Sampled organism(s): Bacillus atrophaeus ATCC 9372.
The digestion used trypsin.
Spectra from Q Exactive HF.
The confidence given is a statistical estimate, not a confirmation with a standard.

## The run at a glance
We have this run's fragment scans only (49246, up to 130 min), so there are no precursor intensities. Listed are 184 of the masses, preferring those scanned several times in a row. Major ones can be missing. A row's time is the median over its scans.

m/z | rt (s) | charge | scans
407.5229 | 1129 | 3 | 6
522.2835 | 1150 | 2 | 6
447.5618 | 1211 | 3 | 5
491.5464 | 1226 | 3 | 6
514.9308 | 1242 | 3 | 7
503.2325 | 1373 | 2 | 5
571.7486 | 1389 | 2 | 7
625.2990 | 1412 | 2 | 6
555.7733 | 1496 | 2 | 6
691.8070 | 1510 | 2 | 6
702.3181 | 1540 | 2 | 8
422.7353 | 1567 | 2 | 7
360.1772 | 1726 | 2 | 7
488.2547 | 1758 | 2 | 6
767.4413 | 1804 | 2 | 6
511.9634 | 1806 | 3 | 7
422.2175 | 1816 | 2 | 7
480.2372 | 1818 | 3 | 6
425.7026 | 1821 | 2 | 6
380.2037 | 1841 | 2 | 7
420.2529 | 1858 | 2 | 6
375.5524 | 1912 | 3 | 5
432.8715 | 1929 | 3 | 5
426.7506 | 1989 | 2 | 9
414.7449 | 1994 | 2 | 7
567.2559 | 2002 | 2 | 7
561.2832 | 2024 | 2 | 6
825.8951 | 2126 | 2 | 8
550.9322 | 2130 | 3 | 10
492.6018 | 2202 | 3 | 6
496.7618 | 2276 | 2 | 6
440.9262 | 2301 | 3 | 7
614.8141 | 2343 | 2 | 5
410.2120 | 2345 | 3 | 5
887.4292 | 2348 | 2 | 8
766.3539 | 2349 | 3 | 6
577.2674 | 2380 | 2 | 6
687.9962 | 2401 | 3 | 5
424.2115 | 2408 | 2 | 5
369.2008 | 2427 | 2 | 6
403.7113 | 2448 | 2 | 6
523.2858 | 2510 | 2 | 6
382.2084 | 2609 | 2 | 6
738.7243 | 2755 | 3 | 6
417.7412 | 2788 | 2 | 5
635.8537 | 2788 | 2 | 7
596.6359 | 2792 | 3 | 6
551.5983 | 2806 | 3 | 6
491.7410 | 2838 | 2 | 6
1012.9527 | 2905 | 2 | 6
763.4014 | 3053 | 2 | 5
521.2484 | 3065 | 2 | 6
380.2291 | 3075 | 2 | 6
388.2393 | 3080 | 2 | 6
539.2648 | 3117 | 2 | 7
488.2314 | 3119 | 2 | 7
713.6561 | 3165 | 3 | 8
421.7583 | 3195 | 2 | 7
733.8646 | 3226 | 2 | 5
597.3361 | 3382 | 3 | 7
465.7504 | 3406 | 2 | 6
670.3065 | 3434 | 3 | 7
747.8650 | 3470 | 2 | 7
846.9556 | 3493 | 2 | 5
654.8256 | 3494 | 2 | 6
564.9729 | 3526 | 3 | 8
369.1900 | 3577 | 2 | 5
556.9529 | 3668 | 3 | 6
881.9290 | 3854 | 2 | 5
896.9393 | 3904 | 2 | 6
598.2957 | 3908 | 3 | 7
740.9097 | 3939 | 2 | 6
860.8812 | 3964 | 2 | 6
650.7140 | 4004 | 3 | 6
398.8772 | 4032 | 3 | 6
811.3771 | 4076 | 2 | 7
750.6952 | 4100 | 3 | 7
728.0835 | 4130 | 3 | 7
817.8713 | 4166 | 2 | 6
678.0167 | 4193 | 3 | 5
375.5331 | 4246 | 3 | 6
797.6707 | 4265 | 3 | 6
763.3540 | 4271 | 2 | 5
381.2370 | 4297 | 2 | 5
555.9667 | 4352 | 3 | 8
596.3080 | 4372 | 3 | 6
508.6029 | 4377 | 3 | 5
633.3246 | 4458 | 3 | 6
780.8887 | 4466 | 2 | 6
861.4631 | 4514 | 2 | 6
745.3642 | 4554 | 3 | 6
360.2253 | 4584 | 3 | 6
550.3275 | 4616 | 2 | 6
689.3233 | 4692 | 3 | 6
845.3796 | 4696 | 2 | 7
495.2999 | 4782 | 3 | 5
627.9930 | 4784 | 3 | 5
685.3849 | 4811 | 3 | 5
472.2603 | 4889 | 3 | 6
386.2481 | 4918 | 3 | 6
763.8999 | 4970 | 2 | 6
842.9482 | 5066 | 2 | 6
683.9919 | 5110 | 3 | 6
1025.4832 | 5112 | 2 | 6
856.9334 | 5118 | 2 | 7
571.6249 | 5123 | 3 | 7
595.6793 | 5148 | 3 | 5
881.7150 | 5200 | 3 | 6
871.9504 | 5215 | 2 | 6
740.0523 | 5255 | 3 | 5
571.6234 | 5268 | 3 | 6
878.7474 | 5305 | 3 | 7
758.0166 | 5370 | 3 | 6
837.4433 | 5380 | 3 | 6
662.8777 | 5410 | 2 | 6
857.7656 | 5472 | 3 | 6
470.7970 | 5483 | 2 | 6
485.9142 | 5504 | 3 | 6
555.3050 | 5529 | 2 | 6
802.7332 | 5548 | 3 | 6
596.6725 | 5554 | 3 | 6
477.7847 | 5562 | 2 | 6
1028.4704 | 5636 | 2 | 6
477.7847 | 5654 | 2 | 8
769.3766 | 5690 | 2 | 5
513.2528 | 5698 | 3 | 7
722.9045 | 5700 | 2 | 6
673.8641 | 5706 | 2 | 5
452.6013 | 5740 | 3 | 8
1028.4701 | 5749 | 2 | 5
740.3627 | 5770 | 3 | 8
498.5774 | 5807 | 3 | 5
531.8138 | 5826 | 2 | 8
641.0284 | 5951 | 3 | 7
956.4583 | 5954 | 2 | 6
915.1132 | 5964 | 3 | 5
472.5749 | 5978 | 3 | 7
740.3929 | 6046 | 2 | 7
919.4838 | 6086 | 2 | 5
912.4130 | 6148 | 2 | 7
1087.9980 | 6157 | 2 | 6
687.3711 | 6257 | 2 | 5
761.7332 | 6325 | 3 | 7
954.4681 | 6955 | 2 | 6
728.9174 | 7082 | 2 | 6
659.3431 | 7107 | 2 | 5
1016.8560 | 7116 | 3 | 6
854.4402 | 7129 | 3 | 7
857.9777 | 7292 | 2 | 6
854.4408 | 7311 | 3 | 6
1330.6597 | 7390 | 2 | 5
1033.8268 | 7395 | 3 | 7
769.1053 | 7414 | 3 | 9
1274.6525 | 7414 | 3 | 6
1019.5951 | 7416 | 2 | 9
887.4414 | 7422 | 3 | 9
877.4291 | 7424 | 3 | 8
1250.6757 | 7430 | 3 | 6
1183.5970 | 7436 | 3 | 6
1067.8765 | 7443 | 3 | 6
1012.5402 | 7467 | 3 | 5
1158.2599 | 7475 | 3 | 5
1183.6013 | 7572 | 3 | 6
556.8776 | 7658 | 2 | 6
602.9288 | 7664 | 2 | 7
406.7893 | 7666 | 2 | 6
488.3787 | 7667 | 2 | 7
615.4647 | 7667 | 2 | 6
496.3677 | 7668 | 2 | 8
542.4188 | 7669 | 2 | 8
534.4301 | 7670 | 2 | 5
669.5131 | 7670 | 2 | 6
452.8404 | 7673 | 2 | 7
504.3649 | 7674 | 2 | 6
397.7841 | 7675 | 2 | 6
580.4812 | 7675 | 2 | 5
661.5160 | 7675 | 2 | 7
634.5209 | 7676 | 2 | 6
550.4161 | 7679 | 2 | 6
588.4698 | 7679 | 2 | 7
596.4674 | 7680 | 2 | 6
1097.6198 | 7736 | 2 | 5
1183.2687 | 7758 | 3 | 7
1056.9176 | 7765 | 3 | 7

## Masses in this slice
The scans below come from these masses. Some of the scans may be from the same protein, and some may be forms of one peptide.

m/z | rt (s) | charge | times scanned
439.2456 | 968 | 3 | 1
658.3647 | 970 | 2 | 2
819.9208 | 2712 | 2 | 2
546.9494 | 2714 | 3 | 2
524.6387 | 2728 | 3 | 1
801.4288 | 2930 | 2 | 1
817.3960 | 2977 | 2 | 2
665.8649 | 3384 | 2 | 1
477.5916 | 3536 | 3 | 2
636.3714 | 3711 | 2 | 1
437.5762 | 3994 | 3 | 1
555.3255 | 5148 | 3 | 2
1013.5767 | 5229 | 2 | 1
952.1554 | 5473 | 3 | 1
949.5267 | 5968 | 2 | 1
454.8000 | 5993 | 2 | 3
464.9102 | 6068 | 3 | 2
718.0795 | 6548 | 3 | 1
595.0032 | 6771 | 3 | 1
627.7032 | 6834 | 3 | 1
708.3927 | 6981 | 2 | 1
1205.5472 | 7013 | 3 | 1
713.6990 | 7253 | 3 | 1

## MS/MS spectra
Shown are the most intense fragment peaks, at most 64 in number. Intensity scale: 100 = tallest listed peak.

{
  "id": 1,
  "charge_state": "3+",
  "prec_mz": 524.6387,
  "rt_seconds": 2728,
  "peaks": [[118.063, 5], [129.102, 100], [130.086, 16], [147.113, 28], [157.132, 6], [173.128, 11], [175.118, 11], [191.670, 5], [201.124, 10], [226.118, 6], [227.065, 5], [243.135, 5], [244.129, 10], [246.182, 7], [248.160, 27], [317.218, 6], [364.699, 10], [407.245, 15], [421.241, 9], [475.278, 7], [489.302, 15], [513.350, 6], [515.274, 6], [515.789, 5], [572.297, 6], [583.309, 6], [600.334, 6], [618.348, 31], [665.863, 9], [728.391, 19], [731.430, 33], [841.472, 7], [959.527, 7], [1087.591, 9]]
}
Ranked matches:
#1 LKDKQDILETAAVK - 0.99
From: Lon protease (lon, A0ABM5LZH6)
Assignments: 147.113 -> y1+; 246.182 -> y2+; 317.218 -> y3+; 489.302 -> y5+; 618.348 -> y6+; 731.430 -> y7+; 959.527 -> y9+; 1087.591 -> y10+; 665.863 -> y12++; 728.391 -> b6+; 364.699 -> b6++; 841.472 -> b7+; 421.241 -> b7++; 129.102 -> y1-H2O+; 130.086 -> y1-NH3+; 600.334 -> y6-H2O+; 243.135 -> internal LE; 244.129 -> internal KD

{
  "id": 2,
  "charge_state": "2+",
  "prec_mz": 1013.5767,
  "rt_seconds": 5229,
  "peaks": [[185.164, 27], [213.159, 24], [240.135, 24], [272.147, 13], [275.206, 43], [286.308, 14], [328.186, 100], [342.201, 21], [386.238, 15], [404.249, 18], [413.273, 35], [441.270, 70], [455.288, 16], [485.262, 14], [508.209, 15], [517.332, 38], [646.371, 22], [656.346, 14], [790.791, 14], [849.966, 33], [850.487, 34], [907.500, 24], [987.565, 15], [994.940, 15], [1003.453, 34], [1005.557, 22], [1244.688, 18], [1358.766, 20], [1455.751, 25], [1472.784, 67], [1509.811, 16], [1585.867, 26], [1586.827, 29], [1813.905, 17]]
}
Ranked matches:
#1 VIDLINNEKEVLEIEKK - 0.99
From: Lon protease (lon, A0ABM5LZH6)
Assignments: 275.206 -> y2+; 404.249 -> y3+; 517.332 -> y4+; 646.371 -> y5+; 987.565 -> y8+; 1244.688 -> y10+; 1358.766 -> y11+; 1472.784 -> y12+; 1585.867 -> y13+; 907.500 -> y15++; 213.159 -> b2+; 328.186 -> b3+; 441.270 -> b4+; 1509.811 -> b13+; 386.238 -> y3-H2O+; 1455.751 -> y12-NH3+; 185.164 -> a2+; 413.273 -> a4+; 342.201 -> internal IDL; 455.288 -> internal IDLI; 485.262 -> internal LEIE

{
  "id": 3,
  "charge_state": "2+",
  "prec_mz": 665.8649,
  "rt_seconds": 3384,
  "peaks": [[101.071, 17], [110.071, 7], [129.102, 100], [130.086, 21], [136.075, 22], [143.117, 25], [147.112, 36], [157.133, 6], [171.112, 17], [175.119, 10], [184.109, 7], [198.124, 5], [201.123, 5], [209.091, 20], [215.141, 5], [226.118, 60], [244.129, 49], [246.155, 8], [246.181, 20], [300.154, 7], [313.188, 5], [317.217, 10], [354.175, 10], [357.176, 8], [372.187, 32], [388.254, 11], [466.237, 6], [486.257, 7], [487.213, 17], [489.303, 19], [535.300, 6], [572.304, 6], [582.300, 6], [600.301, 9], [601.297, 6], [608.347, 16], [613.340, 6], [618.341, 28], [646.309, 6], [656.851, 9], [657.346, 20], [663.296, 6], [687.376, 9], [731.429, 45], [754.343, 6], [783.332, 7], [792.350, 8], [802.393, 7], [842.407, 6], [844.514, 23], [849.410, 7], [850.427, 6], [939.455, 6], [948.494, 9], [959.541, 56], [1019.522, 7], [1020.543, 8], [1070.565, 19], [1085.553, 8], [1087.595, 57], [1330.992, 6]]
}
Against scan 1, this peptide measures about 241.18 Da lighter. The peaks in common include scan 1's y1+, y2+, y3+, y5+, y6+, y7+, y9+ and y10+. Shifted by that mass: scan 1's b6+ to 487.213 (b4+ here), b7+ to 600.301 (b5+ here).
Ranked matches:
#1 DKQDILETAAVK - 0.99
From: Lon protease (lon, A0ABM5LZH6)
Assignments: 147.112 -> y1+; 246.181 -> y2+; 317.217 -> y3+; 388.254 -> y4+; 489.303 -> y5+; 618.341 -> y6+; 731.429 -> y7+; 844.514 -> y8+; 959.541 -> y9+; 1087.595 -> y10+; 608.347 -> y11++; 244.129 -> b2+; 372.187 -> b3+; 487.213 -> b4+; 600.301 -> b5+; 1085.553 -> b10+; 129.102 -> y1-H2O+; 130.086 -> y1-NH3+; 1070.565 -> y10-NH3+; 535.300 -> y10-H2O++; 226.118 -> b2-H2O+; 354.175 -> b3-H2O+; 572.304 -> a5+; 656.851 -> precursor-H2O++; 657.346 -> precursor-NH3++; 143.117 -> internal AV-CO; 171.112 -> internal AV; 357.176 -> internal QDI; 101.071 -> Q immonium

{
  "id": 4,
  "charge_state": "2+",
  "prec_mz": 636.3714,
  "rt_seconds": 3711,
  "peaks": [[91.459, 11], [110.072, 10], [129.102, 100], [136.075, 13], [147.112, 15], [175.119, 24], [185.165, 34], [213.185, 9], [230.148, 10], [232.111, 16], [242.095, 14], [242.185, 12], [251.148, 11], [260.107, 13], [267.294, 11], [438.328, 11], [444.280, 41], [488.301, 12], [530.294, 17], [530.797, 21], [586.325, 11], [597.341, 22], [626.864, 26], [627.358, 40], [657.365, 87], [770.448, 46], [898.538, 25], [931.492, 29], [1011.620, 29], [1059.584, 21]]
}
Ranked matches:
#1 QMLKLPNGTIR isolated at M+1 - 0.99
From: Lon protease (lon, A0ABM5LZH6)
Assignments: 175.119 -> y1+; 657.365 -> y6+; 770.448 -> y7+; 898.538 -> y8+; 1011.620 -> y9+; 260.107 -> b2+; 242.095 -> b2-H2O+; 597.341 -> b5-NH3+; 232.111 -> a2+; 626.864 -> precursor-H2O++; 627.358 -> precursor-NH3++; 242.185 -> internal LK

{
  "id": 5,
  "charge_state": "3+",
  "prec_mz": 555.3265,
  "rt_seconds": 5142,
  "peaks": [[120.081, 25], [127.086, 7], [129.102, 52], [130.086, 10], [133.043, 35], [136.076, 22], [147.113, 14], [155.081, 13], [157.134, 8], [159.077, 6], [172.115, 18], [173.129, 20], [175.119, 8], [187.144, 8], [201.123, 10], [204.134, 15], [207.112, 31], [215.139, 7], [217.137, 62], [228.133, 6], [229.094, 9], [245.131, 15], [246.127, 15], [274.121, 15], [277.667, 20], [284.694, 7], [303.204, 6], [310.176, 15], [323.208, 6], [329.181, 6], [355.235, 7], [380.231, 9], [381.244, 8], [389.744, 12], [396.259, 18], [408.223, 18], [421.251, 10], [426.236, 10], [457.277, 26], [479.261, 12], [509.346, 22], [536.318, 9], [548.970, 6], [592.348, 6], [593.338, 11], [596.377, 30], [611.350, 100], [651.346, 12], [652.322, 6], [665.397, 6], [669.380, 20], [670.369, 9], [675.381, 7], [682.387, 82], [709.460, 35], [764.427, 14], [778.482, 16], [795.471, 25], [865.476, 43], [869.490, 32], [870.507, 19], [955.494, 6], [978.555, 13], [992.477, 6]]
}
Ranked matches:
#1 SLKGPILC[Carbamidomethyl]LAGPPGVGK - 0.99
From: Lon protease (lon, A0ABM5LZH6)
Assignments: 147.113 -> y1+; 204.134 -> y2+; 303.204 -> y3+; 457.277 -> y5+; 277.667 -> y6++; 611.350 -> y7+; 682.387 -> y8+; 795.471 -> y9+; 955.494 -> y10+; 201.123 -> b2+; 596.377 -> b6+; 709.460 -> b7+; 355.235 -> b7++; 869.490 -> b8+; 129.102 -> y1-H2O+; 130.086 -> y1-NH3+; 173.129 -> a2+; 396.259 -> internal LKGP; 408.223 -> internal PPGVG; 133.043 -> C(cam) immonium

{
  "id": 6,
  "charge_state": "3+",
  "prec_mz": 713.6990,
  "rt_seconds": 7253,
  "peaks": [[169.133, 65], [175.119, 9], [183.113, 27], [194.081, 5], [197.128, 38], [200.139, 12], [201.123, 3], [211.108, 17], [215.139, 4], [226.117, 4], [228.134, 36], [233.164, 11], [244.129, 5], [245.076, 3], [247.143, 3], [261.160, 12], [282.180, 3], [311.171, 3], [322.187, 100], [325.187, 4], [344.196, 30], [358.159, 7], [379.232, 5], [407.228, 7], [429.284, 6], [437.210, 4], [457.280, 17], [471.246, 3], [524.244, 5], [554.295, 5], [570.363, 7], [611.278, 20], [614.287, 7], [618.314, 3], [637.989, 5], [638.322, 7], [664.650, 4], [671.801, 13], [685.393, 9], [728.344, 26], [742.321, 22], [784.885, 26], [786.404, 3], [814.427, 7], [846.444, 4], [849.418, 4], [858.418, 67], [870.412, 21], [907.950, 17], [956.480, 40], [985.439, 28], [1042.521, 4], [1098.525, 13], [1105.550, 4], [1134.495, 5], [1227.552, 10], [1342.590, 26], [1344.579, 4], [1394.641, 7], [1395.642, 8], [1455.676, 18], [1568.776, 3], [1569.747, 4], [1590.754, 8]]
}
Ranked matches:
#1 LNPVFLLDEIDKMSSDFR - 0.99
From: Lon protease (lon, A0ABM5LZH6)
Assignments: 175.119 -> y1+; 322.187 -> y2+; 437.210 -> y3+; 524.244 -> y4+; 611.278 -> y5+; 742.321 -> y6+; 870.412 -> y7+; 985.439 -> y8+; 1098.525 -> y9+; 614.287 -> y10++; 1342.590 -> y11+; 671.801 -> y11++; 1455.676 -> y12+; 728.344 -> y12++; 784.885 -> y13++; 858.418 -> y14++; 907.950 -> y15++; 956.480 -> y16++; 637.989 -> y16+++; 228.134 -> b2+; 325.187 -> b3+; 849.418 -> y14-H2O++; 211.108 -> b2-NH3+; 407.228 -> b4-NH3+; 554.295 -> b5-NH3+; 200.139 -> a2+; 169.133 -> internal PV-CO; 197.128 -> internal PV; 233.164 -> internal FL-CO; 244.129 -> internal DK; 245.076 -> internal DE; 247.143 -> internal VF; 261.160 -> internal FL; 311.171 -> internal NPV; 344.196 -> internal PVF; 358.159 -> internal LDE; 457.280 -> internal PVFL; 471.246 -> internal LLDE; 570.363 -> internal PVFLL; 685.393 -> internal PVFLLD; 638.322 -> y16+++ M+1

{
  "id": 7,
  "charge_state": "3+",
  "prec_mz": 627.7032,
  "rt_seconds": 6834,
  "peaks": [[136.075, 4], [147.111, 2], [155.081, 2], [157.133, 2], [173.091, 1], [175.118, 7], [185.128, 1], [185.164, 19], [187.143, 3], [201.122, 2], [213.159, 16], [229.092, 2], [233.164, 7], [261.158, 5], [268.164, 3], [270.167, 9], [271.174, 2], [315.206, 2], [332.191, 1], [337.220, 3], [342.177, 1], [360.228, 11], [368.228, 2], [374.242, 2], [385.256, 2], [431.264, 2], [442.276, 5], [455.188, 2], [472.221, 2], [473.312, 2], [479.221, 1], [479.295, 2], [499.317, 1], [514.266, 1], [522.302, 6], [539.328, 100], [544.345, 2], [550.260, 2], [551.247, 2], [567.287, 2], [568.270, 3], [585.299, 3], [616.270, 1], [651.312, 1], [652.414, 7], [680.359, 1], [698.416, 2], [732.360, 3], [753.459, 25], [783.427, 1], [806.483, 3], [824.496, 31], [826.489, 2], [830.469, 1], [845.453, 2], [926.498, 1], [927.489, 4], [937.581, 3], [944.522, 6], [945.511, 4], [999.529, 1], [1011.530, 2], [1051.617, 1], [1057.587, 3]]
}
Ranked matches:
#1 VLFIATANNLATIPGPLR - 0.99
From: Lon protease (lon, A0ABM5LZH6)
Assignments: 175.118 -> y1+; 385.256 -> y3+; 442.276 -> y4+; 539.328 -> y5+; 270.167 -> y5++; 652.414 -> y6+; 753.459 -> y7+; 824.496 -> y8+; 937.581 -> y9+; 1051.617 -> y10+; 213.159 -> b2+; 360.228 -> b3+; 473.312 -> b4+; 544.345 -> b5+; 830.469 -> b8+; 944.522 -> b9+; 1057.587 -> b10+; 271.174 -> y2-NH3+; 368.228 -> y3-NH3+; 522.302 -> y5-NH3+; 806.483 -> y8-H2O+; 698.416 -> b7-H2O+; 926.498 -> b9-H2O+; 927.489 -> b9-NH3+; 185.164 -> a2+; 155.081 -> internal PG; 157.133 -> internal IA-CO; 173.091 -> internal AT; 185.128 -> internal IA; 229.092 -> internal NN; 233.164 -> internal LF-CO; 261.158 -> internal LF; 268.164 -> internal IPG; 342.177 -> internal NNL; 374.242 -> internal LFI

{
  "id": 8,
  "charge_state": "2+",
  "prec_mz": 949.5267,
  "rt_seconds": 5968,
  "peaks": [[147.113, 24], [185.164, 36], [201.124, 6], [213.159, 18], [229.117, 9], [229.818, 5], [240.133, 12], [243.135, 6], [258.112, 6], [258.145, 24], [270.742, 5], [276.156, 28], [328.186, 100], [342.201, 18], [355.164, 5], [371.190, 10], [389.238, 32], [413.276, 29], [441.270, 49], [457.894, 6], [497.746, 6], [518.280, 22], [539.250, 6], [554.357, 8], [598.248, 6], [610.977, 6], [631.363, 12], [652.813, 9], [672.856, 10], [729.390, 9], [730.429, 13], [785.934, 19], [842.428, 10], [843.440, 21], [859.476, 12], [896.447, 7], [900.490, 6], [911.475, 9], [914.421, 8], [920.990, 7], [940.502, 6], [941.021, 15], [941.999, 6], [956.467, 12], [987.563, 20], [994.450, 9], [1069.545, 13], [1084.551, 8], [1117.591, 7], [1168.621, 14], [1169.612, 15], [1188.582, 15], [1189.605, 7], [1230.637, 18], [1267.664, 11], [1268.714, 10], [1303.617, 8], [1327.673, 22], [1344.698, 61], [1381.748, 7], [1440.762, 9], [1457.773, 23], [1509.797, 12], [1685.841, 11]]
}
Against scan 2, this peptide measures about 128.10 Da lighter. Recurring here: scan 2's b2+, b3+, b4+ and b13+. Moved by the same mass: that scan's y3+ to 276.156 (y2+ here), y4+ to 389.238 (y3+ here), y5+ to 518.280 (y4+ here), y8+ to 859.476 (y7+ here), y12+ to 1344.698 (y11+ here).
Ranked matches:
#1 VIDLINNEKEVLEIEK - 0.99
From: Lon protease (lon, A0ABM5LZH6)
Assignments: 147.113 -> y1+; 276.156 -> y2+; 389.238 -> y3+; 518.280 -> y4+; 631.363 -> y5+; 730.429 -> y6+; 859.476 -> y7+; 987.563 -> y8+; 1230.637 -> y10+; 1344.698 -> y11+; 672.856 -> y11++; 1457.773 -> y12+; 729.390 -> y12++; 785.934 -> y13++; 843.440 -> y14++; 213.159 -> b2+; 328.186 -> b3+; 441.270 -> b4+; 554.357 -> b5+; 911.475 -> b8+; 1168.621 -> b10+; 1509.797 -> b13+; 258.145 -> y2-H2O+; 1327.673 -> y11-NH3+; 1440.762 -> y12-NH3+; 185.164 -> a2+; 413.276 -> a4+; 941.021 -> precursor-NH3++; 201.124 -> internal ID-CO; 229.117 -> internal ID; 243.135 -> internal LE; 342.201 -> internal IDL

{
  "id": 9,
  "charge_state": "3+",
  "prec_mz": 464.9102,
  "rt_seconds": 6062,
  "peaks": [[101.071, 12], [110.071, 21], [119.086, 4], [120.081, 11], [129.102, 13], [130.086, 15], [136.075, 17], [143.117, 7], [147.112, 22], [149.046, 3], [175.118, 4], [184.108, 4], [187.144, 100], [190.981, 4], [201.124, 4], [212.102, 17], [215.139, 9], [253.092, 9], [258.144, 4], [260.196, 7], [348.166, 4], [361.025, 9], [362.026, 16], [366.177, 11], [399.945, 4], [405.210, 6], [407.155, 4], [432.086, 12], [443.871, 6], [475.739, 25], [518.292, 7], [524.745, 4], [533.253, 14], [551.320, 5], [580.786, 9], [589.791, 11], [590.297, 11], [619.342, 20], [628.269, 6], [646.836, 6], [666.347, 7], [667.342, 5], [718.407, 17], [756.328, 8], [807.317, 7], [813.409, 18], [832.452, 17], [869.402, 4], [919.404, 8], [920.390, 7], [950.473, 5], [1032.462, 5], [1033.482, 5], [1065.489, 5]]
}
Ranked matches:
#1 TLLDHFDQYIK - 0.99
From: Lon protease (lon, A0ABM5LZH6)
Assignments: 147.112 -> y1+; 260.196 -> y2+; 551.320 -> y4+; 666.347 -> y5+; 813.409 -> y6+; 950.473 -> y7+; 475.739 -> y7++; 1065.489 -> y8+; 533.253 -> y8++; 589.791 -> y9++; 215.139 -> b2+; 129.102 -> y1-H2O+; 130.086 -> y1-NH3+; 524.745 -> y8-NH3++; 580.786 -> y9-H2O++; 187.144 -> a2+; 253.092 -> internal DH; 366.177 -> internal LDH; 405.210 -> internal QYI; 407.155 -> internal DQY; 101.071 -> Q immonium; 110.071 -> H immonium; 120.081 -> F immonium; 136.075 -> Y immonium; 590.297 -> y9++ M+1

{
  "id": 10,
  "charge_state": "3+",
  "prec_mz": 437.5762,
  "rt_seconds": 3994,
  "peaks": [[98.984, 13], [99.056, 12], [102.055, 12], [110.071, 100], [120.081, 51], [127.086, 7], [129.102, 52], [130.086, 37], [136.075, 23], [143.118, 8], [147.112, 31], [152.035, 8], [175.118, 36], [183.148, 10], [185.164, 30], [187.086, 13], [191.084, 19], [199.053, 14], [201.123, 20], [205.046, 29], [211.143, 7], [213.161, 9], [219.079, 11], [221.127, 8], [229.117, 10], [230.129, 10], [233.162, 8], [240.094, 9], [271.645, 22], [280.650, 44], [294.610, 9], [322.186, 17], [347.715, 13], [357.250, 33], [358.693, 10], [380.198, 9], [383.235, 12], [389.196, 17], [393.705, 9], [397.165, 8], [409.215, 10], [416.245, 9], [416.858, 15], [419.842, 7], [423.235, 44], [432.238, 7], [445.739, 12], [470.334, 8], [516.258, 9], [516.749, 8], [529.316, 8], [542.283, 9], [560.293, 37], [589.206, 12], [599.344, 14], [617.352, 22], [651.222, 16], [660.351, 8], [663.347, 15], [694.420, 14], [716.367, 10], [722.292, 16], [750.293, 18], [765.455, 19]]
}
Ranked matches:
#1 M[Oxidation]ADIVASHLPLK - 0.99
From: Lon protease (lon, A0ABM5LZH6)
Assignments: 147.112 -> y1+; 357.250 -> y3+; 470.334 -> y4+; 694.420 -> y6+; 347.715 -> y6++; 765.455 -> y7+; 383.235 -> y7++; 219.079 -> b2+; 129.102 -> y1-H2O+; 130.086 -> y1-NH3+; 191.084 -> a2+; 416.245 -> precursor-CH4SO+++; 409.215 -> internal ASHL; 110.071 -> H immonium

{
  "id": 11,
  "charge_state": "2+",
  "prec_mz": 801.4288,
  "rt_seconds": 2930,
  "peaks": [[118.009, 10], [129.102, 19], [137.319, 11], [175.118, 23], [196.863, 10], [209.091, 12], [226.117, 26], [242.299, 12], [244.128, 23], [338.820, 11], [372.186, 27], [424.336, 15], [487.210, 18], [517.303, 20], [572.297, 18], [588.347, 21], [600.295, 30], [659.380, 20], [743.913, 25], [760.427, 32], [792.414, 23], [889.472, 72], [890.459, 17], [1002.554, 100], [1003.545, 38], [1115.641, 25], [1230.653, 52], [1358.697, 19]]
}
Relative to scan 3, this peptide measures about 271.13 Da heavier. Shared peaks include scan 3's b2+, b3+, b4+ and b5+. Moved by the same mass: that scan's y2+ to 517.303 (y4+ here), y3+ to 588.347 (y5+ here), y4+ to 659.380 (y6+ here), y5+ to 760.427 (y7+ here), y6+ to 889.472 (y8+ here).
Ranked matches:
#1 DKQDILETAAVKDR - 0.99
From: Lon protease (lon, A0ABM5LZH6)
Assignments: 175.118 -> y1+; 517.303 -> y4+; 588.347 -> y5+; 659.380 -> y6+; 760.427 -> y7+; 889.472 -> y8+; 1002.554 -> y9+; 1115.641 -> y10+; 1230.653 -> y11+; 743.913 -> y13++; 244.128 -> b2+; 372.186 -> b3+; 487.210 -> b4+; 600.295 -> b5+; 226.117 -> b2-H2O+; 792.414 -> precursor-H2O++

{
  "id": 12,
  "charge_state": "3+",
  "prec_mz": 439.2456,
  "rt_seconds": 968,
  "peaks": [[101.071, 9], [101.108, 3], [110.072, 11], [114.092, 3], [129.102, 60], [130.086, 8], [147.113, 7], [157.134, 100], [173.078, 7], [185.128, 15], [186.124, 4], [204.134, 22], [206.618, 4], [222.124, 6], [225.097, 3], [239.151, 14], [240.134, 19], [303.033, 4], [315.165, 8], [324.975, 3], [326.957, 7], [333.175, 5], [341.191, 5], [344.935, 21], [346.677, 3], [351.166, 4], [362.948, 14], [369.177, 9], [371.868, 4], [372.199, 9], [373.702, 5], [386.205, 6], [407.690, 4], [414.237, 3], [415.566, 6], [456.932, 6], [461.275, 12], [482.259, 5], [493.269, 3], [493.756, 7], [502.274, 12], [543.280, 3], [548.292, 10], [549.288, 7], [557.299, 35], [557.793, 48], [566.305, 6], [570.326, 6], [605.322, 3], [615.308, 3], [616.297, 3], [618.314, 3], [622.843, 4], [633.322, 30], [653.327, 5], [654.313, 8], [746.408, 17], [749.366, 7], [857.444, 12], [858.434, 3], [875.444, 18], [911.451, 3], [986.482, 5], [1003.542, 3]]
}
Ranked matches:
#1 AIQKELGDKEGK - 0.99
From: Lon protease (lon, A0ABM5LZH6)
Assignments: 147.113 -> y1+; 204.134 -> y2+; 333.175 -> y3+; 461.275 -> y4+; 633.322 -> y6+; 746.408 -> y7+; 373.702 -> y7++; 875.444 -> y8+; 1003.542 -> y9+; 502.274 -> y9++; 566.305 -> y10++; 622.843 -> y11++; 415.566 -> y11+++; 185.128 -> b2+; 570.326 -> b5+; 129.102 -> y1-H2O+; 130.086 -> y1-NH3+; 186.124 -> y2-H2O+; 315.165 -> y3-H2O+; 615.308 -> y6-H2O+; 616.297 -> y6-NH3+; 857.444 -> y8-H2O+; 858.434 -> y8-NH3+; 493.269 -> y9-H2O++; 493.756 -> y9-NH3++; 557.299 -> y10-H2O++; 557.793 -> y10-NH3++; 548.292 -> b10-NH3++; 157.134 -> a2+; 386.205 -> internal QKE; 414.237 -> internal LGDK; 101.071 -> Q immonium; 101.108 -> K immonium

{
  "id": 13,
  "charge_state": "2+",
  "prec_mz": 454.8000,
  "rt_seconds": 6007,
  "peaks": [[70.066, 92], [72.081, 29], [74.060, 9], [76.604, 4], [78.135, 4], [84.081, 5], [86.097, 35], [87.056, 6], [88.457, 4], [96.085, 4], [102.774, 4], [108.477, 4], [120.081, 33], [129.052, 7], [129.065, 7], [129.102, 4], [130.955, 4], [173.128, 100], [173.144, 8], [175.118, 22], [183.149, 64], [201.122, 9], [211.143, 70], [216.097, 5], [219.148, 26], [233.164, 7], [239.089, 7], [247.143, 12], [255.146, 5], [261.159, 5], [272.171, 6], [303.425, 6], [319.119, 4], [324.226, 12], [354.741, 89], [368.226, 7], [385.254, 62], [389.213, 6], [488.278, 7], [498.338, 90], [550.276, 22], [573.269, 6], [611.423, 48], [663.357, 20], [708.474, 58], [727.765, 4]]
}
Ranked matches:
#1 SIPLLPLR - 0.98
From: Lon protease (lon, A0ABM5LZH6)
Assignments: 175.118 -> y1+; 385.254 -> y3+; 498.338 -> y4+; 611.423 -> y5+; 708.474 -> y6+; 354.741 -> y6++; 201.122 -> b2+; 368.226 -> y3-NH3+; 173.128 -> a2+; 183.149 -> internal IP-CO; 211.143 -> internal IP; 324.226 -> internal IPL; 70.066 -> P immonium; 86.097 -> L/I immonium

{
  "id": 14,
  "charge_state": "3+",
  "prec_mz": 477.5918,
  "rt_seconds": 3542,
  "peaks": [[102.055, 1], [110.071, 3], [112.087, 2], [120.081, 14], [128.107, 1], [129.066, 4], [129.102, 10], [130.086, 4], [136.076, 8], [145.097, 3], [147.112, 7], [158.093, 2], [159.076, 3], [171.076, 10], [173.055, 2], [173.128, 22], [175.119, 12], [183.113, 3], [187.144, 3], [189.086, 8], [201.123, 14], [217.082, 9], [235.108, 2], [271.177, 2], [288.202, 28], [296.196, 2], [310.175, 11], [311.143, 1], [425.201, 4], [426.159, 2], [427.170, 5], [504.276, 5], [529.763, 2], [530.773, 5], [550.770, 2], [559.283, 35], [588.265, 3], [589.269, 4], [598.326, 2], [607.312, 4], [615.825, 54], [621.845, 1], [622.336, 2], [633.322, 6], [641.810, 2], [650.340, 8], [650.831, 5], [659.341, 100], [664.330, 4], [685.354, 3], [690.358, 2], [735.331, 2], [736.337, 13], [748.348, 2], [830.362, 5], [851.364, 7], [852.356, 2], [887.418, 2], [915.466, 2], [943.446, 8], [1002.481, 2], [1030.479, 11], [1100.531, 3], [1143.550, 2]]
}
Ranked matches:
#1 ISLGGVRDESEIR - 0.99
From: Lon protease (lon, A0ABM5LZH6)
Assignments: 175.119 -> y1+; 288.202 -> y2+; 504.276 -> y4+; 633.322 -> y5+; 748.348 -> y6+; 530.773 -> y9++; 559.283 -> y10++; 615.825 -> y11++; 659.341 -> y12++; 201.123 -> b2+; 158.093 -> y1-NH3+; 271.177 -> y2-NH3+; 887.418 -> y7-NH3+; 1100.531 -> y10-NH3+; 550.770 -> y10-NH3++; 607.312 -> y11-NH3++; 650.340 -> y12-H2O++; 650.831 -> y12-NH3++; 183.113 -> b2-H2O+; 296.196 -> b3-H2O+; 173.128 -> a2+; 189.086 -> internal ES-CO; 217.082 -> internal ES; 102.055 -> E immonium; 112.087 -> R-NH3 immonium

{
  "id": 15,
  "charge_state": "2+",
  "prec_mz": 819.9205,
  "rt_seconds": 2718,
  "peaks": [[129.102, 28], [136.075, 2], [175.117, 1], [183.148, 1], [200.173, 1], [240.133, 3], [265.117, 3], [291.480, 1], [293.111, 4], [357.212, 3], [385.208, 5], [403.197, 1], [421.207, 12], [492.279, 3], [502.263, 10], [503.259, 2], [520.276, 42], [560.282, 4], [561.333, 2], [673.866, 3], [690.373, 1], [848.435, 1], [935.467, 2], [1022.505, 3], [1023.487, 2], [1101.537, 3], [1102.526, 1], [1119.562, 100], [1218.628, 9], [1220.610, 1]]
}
Ranked matches:
#1 YEKVPSSSAESSVIR - 0.99
From: Lon protease (lon, A0ABM5LZH6)
Assignments: 175.117 -> y1+; 561.333 -> y5+; 690.373 -> y6+; 848.435 -> y8+; 935.467 -> y9+; 1022.505 -> y10+; 1119.562 -> y11+; 560.282 -> y11++; 1218.628 -> y12+; 673.866 -> y13++; 293.111 -> b2+; 421.207 -> b3+; 520.276 -> b4+; 1101.537 -> y11-H2O+; 1102.526 -> y11-NH3+; 403.197 -> b3-H2O+; 502.263 -> b4-H2O+; 265.117 -> a2+; 492.279 -> a4+; 357.212 -> internal EKV; 136.075 -> Y immonium

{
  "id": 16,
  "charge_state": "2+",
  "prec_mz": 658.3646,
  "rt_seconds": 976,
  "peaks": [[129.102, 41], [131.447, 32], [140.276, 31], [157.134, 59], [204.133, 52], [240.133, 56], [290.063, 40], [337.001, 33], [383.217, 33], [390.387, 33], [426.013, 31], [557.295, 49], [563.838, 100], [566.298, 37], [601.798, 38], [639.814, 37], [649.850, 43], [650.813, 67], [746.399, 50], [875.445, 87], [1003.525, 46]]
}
The same neutral mass as scan 12, in a different charge state and at about the same time. Shared peaks include scan 12's y2+, y7+, y8+, y9+ and y10++.
Ranked matches:
#1 AIQKELGDKEGK - 0.90
From: Lon protease (lon, A0ABM5LZH6)
Assignments: 204.133 -> y2+; 746.399 -> y7+; 875.445 -> y8+; 1003.525 -> y9+; 566.298 -> y10++; 129.102 -> y1-H2O+; 557.295 -> y10-H2O++; 157.134 -> a2+; 649.850 -> precursor-NH3++

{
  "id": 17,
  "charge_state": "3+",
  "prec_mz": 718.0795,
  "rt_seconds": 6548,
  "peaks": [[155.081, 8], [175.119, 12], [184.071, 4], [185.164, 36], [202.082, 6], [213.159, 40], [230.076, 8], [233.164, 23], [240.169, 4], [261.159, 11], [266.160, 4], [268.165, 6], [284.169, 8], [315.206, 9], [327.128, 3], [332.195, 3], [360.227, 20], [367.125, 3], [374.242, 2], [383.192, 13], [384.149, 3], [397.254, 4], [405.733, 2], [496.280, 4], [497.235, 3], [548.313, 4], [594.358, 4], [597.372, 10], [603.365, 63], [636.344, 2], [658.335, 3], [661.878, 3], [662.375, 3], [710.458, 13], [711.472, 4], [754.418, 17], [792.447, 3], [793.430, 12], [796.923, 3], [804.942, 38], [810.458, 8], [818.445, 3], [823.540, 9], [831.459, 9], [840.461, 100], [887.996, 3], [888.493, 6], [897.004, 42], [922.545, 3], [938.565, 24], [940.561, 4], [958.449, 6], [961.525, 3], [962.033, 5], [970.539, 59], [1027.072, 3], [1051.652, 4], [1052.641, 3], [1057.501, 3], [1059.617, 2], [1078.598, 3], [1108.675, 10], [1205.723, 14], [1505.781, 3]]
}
Compared with scan 7, this peptide measures about 271.13 Da heavier. Recurring here: scan 7's b2+, b3+ and y1+. Moved by the same mass, divided by the ion's charge: that scan's y5+ to 810.458 (y7+ here), y5++ to 405.733 (y7++ here).
Ranked matches:
#1 VLFIATANNLATIPGPLRDR - 0.99
From: Lon protease (lon, A0ABM5LZH6)
Assignments: 175.119 -> y1+; 810.458 -> y7+; 405.733 -> y7++; 548.313 -> y10++; 661.878 -> y12++; 754.418 -> y14++; 804.942 -> y15++; 840.461 -> y16++; 897.004 -> y17++; 970.539 -> y18++; 1027.072 -> y19++; 213.159 -> b2+; 360.227 -> b3+; 792.447 -> y7-H2O+; 793.430 -> y7-NH3+; 1078.598 -> y10-NH3+; 831.459 -> y16-H2O++; 887.996 -> y17-H2O++; 888.493 -> y17-NH3++; 961.525 -> y18-H2O++; 962.033 -> y18-NH3++; 185.164 -> a2+; 155.081 -> internal PG; 233.164 -> internal LF-CO; 261.159 -> internal LF; 268.165 -> internal IPG; 332.195 -> internal FIA; 374.242 -> internal LFI; 636.344 -> internal PGPLRD; 662.375 -> y12++ M+1

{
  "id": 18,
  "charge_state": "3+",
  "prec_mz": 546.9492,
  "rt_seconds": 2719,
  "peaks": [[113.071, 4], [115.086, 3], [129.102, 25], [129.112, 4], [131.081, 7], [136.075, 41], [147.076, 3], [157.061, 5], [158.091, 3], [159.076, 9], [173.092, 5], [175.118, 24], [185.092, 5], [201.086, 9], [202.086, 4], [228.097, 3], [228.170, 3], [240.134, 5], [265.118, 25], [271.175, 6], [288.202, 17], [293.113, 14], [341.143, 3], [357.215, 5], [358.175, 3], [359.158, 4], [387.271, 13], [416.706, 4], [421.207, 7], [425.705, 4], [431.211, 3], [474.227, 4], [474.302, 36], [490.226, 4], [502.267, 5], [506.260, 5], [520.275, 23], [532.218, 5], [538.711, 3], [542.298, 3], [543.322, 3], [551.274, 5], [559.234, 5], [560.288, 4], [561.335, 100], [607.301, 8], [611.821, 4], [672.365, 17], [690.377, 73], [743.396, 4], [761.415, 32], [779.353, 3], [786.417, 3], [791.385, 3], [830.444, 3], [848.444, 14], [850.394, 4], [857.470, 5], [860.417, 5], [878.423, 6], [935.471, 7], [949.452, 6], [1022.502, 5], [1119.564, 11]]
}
The same neutral mass as scan 15, at another charge and at about the same time. The peaks in common include scan 15's y1+, y5+, y6+, y8+, y9+, y10+, y11+ and y11++.
Ranked matches:
#1 YEKVPSSSAESSVIR - 0.99
From: Lon protease (lon, A0ABM5LZH6)
Assignments: 175.118 -> y1+; 288.202 -> y2+; 387.271 -> y3+; 474.302 -> y4+; 561.335 -> y5+; 690.377 -> y6+; 761.415 -> y7+; 848.444 -> y8+; 935.471 -> y9+; 1022.502 -> y10+; 1119.564 -> y11+; 560.288 -> y11++; 293.113 -> b2+; 421.207 -> b3+; 520.275 -> b4+; 791.385 -> b7+; 878.423 -> b8+; 949.452 -> b9+; 158.091 -> y1-NH3+; 271.175 -> y2-NH3+; 543.322 -> y5-H2O+; 672.365 -> y6-H2O+; 743.396 -> y7-H2O+; 551.274 -> y11-H2O++; 502.267 -> b4-H2O+; 860.417 -> b8-H2O+; 265.118 -> a2+; 131.081 -> internal SA-CO; 159.076 -> internal SA; 173.092 -> internal AE-CO; 185.092 -> internal PS; 201.086 -> internal AE; 228.170 -> internal KV; 357.215 -> internal EKV; 359.158 -> internal PSSS; 559.234 -> internal PSSSAE; 129.112 -> R immonium; 136.075 -> Y immonium

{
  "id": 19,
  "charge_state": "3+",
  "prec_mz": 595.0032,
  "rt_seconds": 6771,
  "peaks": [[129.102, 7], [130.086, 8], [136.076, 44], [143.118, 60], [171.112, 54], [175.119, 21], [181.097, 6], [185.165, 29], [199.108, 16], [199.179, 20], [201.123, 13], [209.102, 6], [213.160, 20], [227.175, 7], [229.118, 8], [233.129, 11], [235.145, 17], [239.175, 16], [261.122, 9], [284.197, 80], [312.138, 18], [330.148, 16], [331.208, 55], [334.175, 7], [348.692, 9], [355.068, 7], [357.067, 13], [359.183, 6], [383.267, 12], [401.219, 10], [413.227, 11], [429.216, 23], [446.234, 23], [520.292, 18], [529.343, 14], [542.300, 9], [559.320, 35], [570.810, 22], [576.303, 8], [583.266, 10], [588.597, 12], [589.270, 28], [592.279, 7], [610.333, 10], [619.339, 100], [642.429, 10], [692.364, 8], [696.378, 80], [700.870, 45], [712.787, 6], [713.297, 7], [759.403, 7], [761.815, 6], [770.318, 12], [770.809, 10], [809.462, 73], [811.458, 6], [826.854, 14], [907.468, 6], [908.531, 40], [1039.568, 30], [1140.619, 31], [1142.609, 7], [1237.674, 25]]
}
Ranked matches:
#1 GLLVYPTMVLHLDVGR - 0.99
From: Lon protease (lon, A0ABM5LZH6)
Assignments: 175.119 -> y1+; 331.208 -> y3+; 446.234 -> y4+; 559.320 -> y5+; 696.378 -> y6+; 348.692 -> y6++; 809.462 -> y7+; 908.531 -> y8+; 1039.568 -> y9+; 520.292 -> y9++; 1140.619 -> y10+; 570.810 -> y10++; 1237.674 -> y11+; 619.339 -> y11++; 700.870 -> y12++; 171.112 -> b2+; 284.197 -> b3+; 383.267 -> b4+; 610.333 -> y11-H2O++; 692.364 -> y12-NH3++; 143.118 -> a2+; 181.097 -> internal PT-H2O; 185.165 -> internal LV-CO; 199.108 -> internal PT; 199.179 -> internal LL-CO; 201.123 -> internal LD-CO; 213.160 -> internal LV; 227.175 -> internal LL; 229.118 -> internal LD; 233.129 -> internal YP-CO; 261.122 -> internal YP; 312.138 -> internal PTM-H2O; 330.148 -> internal PTM; 429.216 -> internal PTMV; 542.300 -> internal PTMVL; 136.076 -> Y immonium

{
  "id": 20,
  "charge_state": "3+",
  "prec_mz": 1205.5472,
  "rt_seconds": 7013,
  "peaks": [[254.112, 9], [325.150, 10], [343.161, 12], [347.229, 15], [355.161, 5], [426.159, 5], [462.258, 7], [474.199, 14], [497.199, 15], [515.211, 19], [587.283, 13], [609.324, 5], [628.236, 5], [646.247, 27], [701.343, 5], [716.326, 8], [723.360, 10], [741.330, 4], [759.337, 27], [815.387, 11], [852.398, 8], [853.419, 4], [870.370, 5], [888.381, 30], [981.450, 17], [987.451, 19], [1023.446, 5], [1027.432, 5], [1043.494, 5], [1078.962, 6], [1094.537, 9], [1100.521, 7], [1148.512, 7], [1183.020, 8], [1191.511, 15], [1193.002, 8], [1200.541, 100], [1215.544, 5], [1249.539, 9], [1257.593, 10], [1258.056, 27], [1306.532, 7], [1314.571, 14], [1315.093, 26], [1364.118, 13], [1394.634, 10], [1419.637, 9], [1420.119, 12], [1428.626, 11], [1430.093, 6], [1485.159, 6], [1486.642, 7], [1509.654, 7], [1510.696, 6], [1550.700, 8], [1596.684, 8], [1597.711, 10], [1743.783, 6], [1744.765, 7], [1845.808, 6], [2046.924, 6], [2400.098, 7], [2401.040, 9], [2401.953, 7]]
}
Ranked matches:
#1 GDPSSAMLEVLDPEQNSTFSDHYIEENFDLSK - 0.99
From: Lon protease (lon, A0ABM5LZH6)
Assignments: 347.229 -> y3+; 462.258 -> y4+; 609.324 -> y5+; 723.360 -> y6+; 852.398 -> y7+; 981.450 -> y8+; 1094.537 -> y9+; 1257.593 -> y10+; 1394.634 -> y11+; 1743.783 -> y14+; 1023.446 -> y17++; 2400.098 -> y20+; 1200.541 -> y20++; 1258.056 -> y21++; 1314.571 -> y22++; 1364.118 -> y23++; 1428.626 -> y24++; 1485.159 -> y25++; 1550.700 -> y26++; 515.211 -> b6+; 646.247 -> b7+; 759.337 -> b8+; 888.381 -> b9+; 987.451 -> b10+; 1100.521 -> b11+; 1215.544 -> b12+; 1078.962 -> y18-NH3++; 1191.511 -> y20-H2O++; 1249.539 -> y21-NH3++; 1419.637 -> y24-H2O++; 1420.119 -> y24-NH3++; 426.159 -> b5-H2O+; 497.199 -> b6-H2O+; 628.236 -> b7-H2O+; 741.330 -> b8-H2O+; 870.370 -> b9-H2O+; 343.161 -> internal PSSA; 355.161 -> internal PEQ; 474.199 -> internal PSSAM; 587.283 -> internal PSSAML

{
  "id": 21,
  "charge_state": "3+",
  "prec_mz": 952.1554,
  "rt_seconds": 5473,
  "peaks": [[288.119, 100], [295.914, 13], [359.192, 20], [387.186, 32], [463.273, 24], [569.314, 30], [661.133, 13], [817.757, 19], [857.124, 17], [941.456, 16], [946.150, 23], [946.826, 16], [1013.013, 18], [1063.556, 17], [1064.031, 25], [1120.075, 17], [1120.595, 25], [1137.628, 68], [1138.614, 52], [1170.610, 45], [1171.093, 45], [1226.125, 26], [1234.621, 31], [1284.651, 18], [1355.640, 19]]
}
Ranked matches:
#1 TGEVQTLTEKIEEAGMPDHVKETALK - 0.90
From: Lon protease (lon, A0ABM5LZH6)
Assignments: 463.273 -> y8++; 1137.628 -> y10+; 569.314 -> y10++; 1013.013 -> y18++; 1063.556 -> y19++; 1120.075 -> y20++; 1170.610 -> y21++; 1234.621 -> y22++; 288.119 -> b3+; 387.186 -> b4+; 1120.595 -> y10-NH3+; 1226.125 -> y22-NH3++; 941.456 -> b9-H2O+; 359.192 -> a4+; 946.150 -> precursor-H2O+++

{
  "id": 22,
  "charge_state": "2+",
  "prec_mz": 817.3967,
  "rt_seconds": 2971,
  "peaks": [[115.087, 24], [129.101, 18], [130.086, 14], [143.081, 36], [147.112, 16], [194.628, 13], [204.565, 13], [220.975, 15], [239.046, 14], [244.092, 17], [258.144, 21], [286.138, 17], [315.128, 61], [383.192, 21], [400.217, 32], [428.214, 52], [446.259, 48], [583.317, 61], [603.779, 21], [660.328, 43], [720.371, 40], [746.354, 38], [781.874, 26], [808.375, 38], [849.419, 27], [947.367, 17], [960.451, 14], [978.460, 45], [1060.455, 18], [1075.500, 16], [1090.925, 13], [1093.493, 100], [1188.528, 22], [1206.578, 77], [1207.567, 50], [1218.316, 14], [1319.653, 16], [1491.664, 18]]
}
Ranked matches:
#1 AAGDLLDEEHHGLEK - 0.99
From: Lon protease (lon, A0ABM5LZH6)
Assignments: 147.112 -> y1+; 446.259 -> y4+; 583.317 -> y5+; 720.371 -> y6+; 849.419 -> y7+; 978.460 -> y8+; 1093.493 -> y9+; 1206.578 -> y10+; 1319.653 -> y11+; 660.328 -> y11++; 746.354 -> y13++; 781.874 -> y14++; 143.081 -> b2+; 315.128 -> b4+; 428.214 -> b5+; 1188.528 -> b11+; 129.101 -> y1-H2O+; 130.086 -> y1-NH3+; 258.144 -> y2-H2O+; 960.451 -> y8-H2O+; 115.087 -> a2+; 400.217 -> a5+; 244.092 -> internal AGD; 286.138 -> internal GDL

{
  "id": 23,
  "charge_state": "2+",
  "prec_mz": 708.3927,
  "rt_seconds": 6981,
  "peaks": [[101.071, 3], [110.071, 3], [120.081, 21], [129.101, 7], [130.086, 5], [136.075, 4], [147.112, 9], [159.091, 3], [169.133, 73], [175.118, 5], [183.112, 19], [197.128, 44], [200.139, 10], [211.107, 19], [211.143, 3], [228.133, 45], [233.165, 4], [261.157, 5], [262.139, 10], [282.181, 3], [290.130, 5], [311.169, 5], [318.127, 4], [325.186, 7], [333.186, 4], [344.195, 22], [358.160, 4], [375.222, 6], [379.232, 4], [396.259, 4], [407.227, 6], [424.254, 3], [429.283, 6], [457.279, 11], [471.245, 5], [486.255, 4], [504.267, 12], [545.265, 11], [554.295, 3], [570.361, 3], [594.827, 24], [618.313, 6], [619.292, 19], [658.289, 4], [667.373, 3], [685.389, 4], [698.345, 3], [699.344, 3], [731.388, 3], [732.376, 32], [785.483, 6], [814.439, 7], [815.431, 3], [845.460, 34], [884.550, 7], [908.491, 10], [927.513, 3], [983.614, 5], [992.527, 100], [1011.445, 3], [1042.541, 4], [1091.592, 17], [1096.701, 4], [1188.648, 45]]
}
Relative to scan 6, this peptide measures about 723.30 Da lighter. Recurring here: scan 6's b2+ and b3+. Shifted by that mass: that scan's y7+ to 147.112 (y1+ here), y8+ to 262.139 (y2+ here), y9+ to 375.222 (y3+ here), y11+ to 619.292 (y5+ here), y12+ to 732.376 (y6+ here).
Ranked matches:
#1 LNPVFLLDEIDK - 0.99
From: Lon protease (lon, A0ABM5LZH6)
Assignments: 147.112 -> y1+; 262.139 -> y2+; 375.222 -> y3+; 504.267 -> y4+; 619.292 -> y5+; 732.376 -> y6+; 845.460 -> y7+; 992.527 -> y8+; 1091.592 -> y9+; 1188.648 -> y10+; 594.827 -> y10++; 228.133 -> b2+; 325.186 -> b3+; 424.254 -> b4+; 129.101 -> y1-H2O+; 130.086 -> y1-NH3+; 486.255 -> y4-H2O+; 211.107 -> b2-NH3+; 407.227 -> b4-NH3+; 554.295 -> b5-NH3+; 667.373 -> b6-NH3+; 200.139 -> a2+; 396.259 -> a4+; 169.133 -> internal PV-CO; 197.128 -> internal PV; 233.165 -> internal FL-CO; 261.157 -> internal FL; 311.169 -> internal NPV; 344.195 -> internal PVF; 358.160 -> internal LDE; 457.279 -> internal PVFL; 471.245 -> internal LLDE; 570.361 -> internal PVFLL; 685.389 -> internal PVFLLD; 120.081 -> F immonium

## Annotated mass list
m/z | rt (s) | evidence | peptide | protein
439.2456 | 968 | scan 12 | AIQKELGDKEGK | lon
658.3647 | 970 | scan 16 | AIQKELGDKEGK | lon
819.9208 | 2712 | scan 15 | YEKVPSSSAESSVIR | lon
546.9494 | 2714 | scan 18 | YEKVPSSSAESSVIR | lon
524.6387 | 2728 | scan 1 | LKDKQDILETAAVK | lon
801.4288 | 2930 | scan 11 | DKQDILETAAVKDR | lon
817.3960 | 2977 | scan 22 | AAGDLLDEEHHGLEK | lon
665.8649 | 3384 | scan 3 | DKQDILETAAVK | lon
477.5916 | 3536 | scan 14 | ISLGGVRDESEIR | lon
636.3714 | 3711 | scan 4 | QMLKLPNGTIR isolated at M+1 | lon
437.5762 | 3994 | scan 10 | M[Oxidation]ADIVASHLPLK | lon
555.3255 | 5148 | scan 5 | SLKGPILC[Carbamidomethyl]LAGPPGVGK | lon
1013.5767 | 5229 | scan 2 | VIDLINNEKEVLEIEKK | lon
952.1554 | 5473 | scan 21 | TGEVQTLTEKIEEAGMPDHVKETALK | lon
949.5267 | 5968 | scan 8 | VIDLINNEKEVLEIEK | lon
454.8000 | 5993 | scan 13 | SIPLLPLR | lon
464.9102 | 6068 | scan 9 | TLLDHFDQYIK | lon
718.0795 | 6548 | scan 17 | VLFIATANNLATIPGPLRDR | lon
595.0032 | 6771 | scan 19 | GLLVYPTMVLHLDVGR | lon
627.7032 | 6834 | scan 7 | VLFIATANNLATIPGPLR | lon
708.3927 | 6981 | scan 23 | LNPVFLLDEIDK | lon
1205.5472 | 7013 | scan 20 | GDPSSAMLEVLDPEQNSTFSDHYIEENFDLSK | lon
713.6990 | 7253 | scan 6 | LNPVFLLDEIDKMSSDFR | lon

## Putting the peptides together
- Scans 1, 2, 3, 4, 5, 6, 7, 8, 9, 10, 11, 12, 13, 14, 15, 16, 17, 18, 19, 20, 21, 22 and 23: 21 peptides of Lon protease (lon, A0ABM5LZH6). These scans cover residues 8-31, 77-87, 131-141, 163-190, 194-210, 234-271, 276-290, 313-327, 344-360, 378-390 and 414-483 of its 774 residues.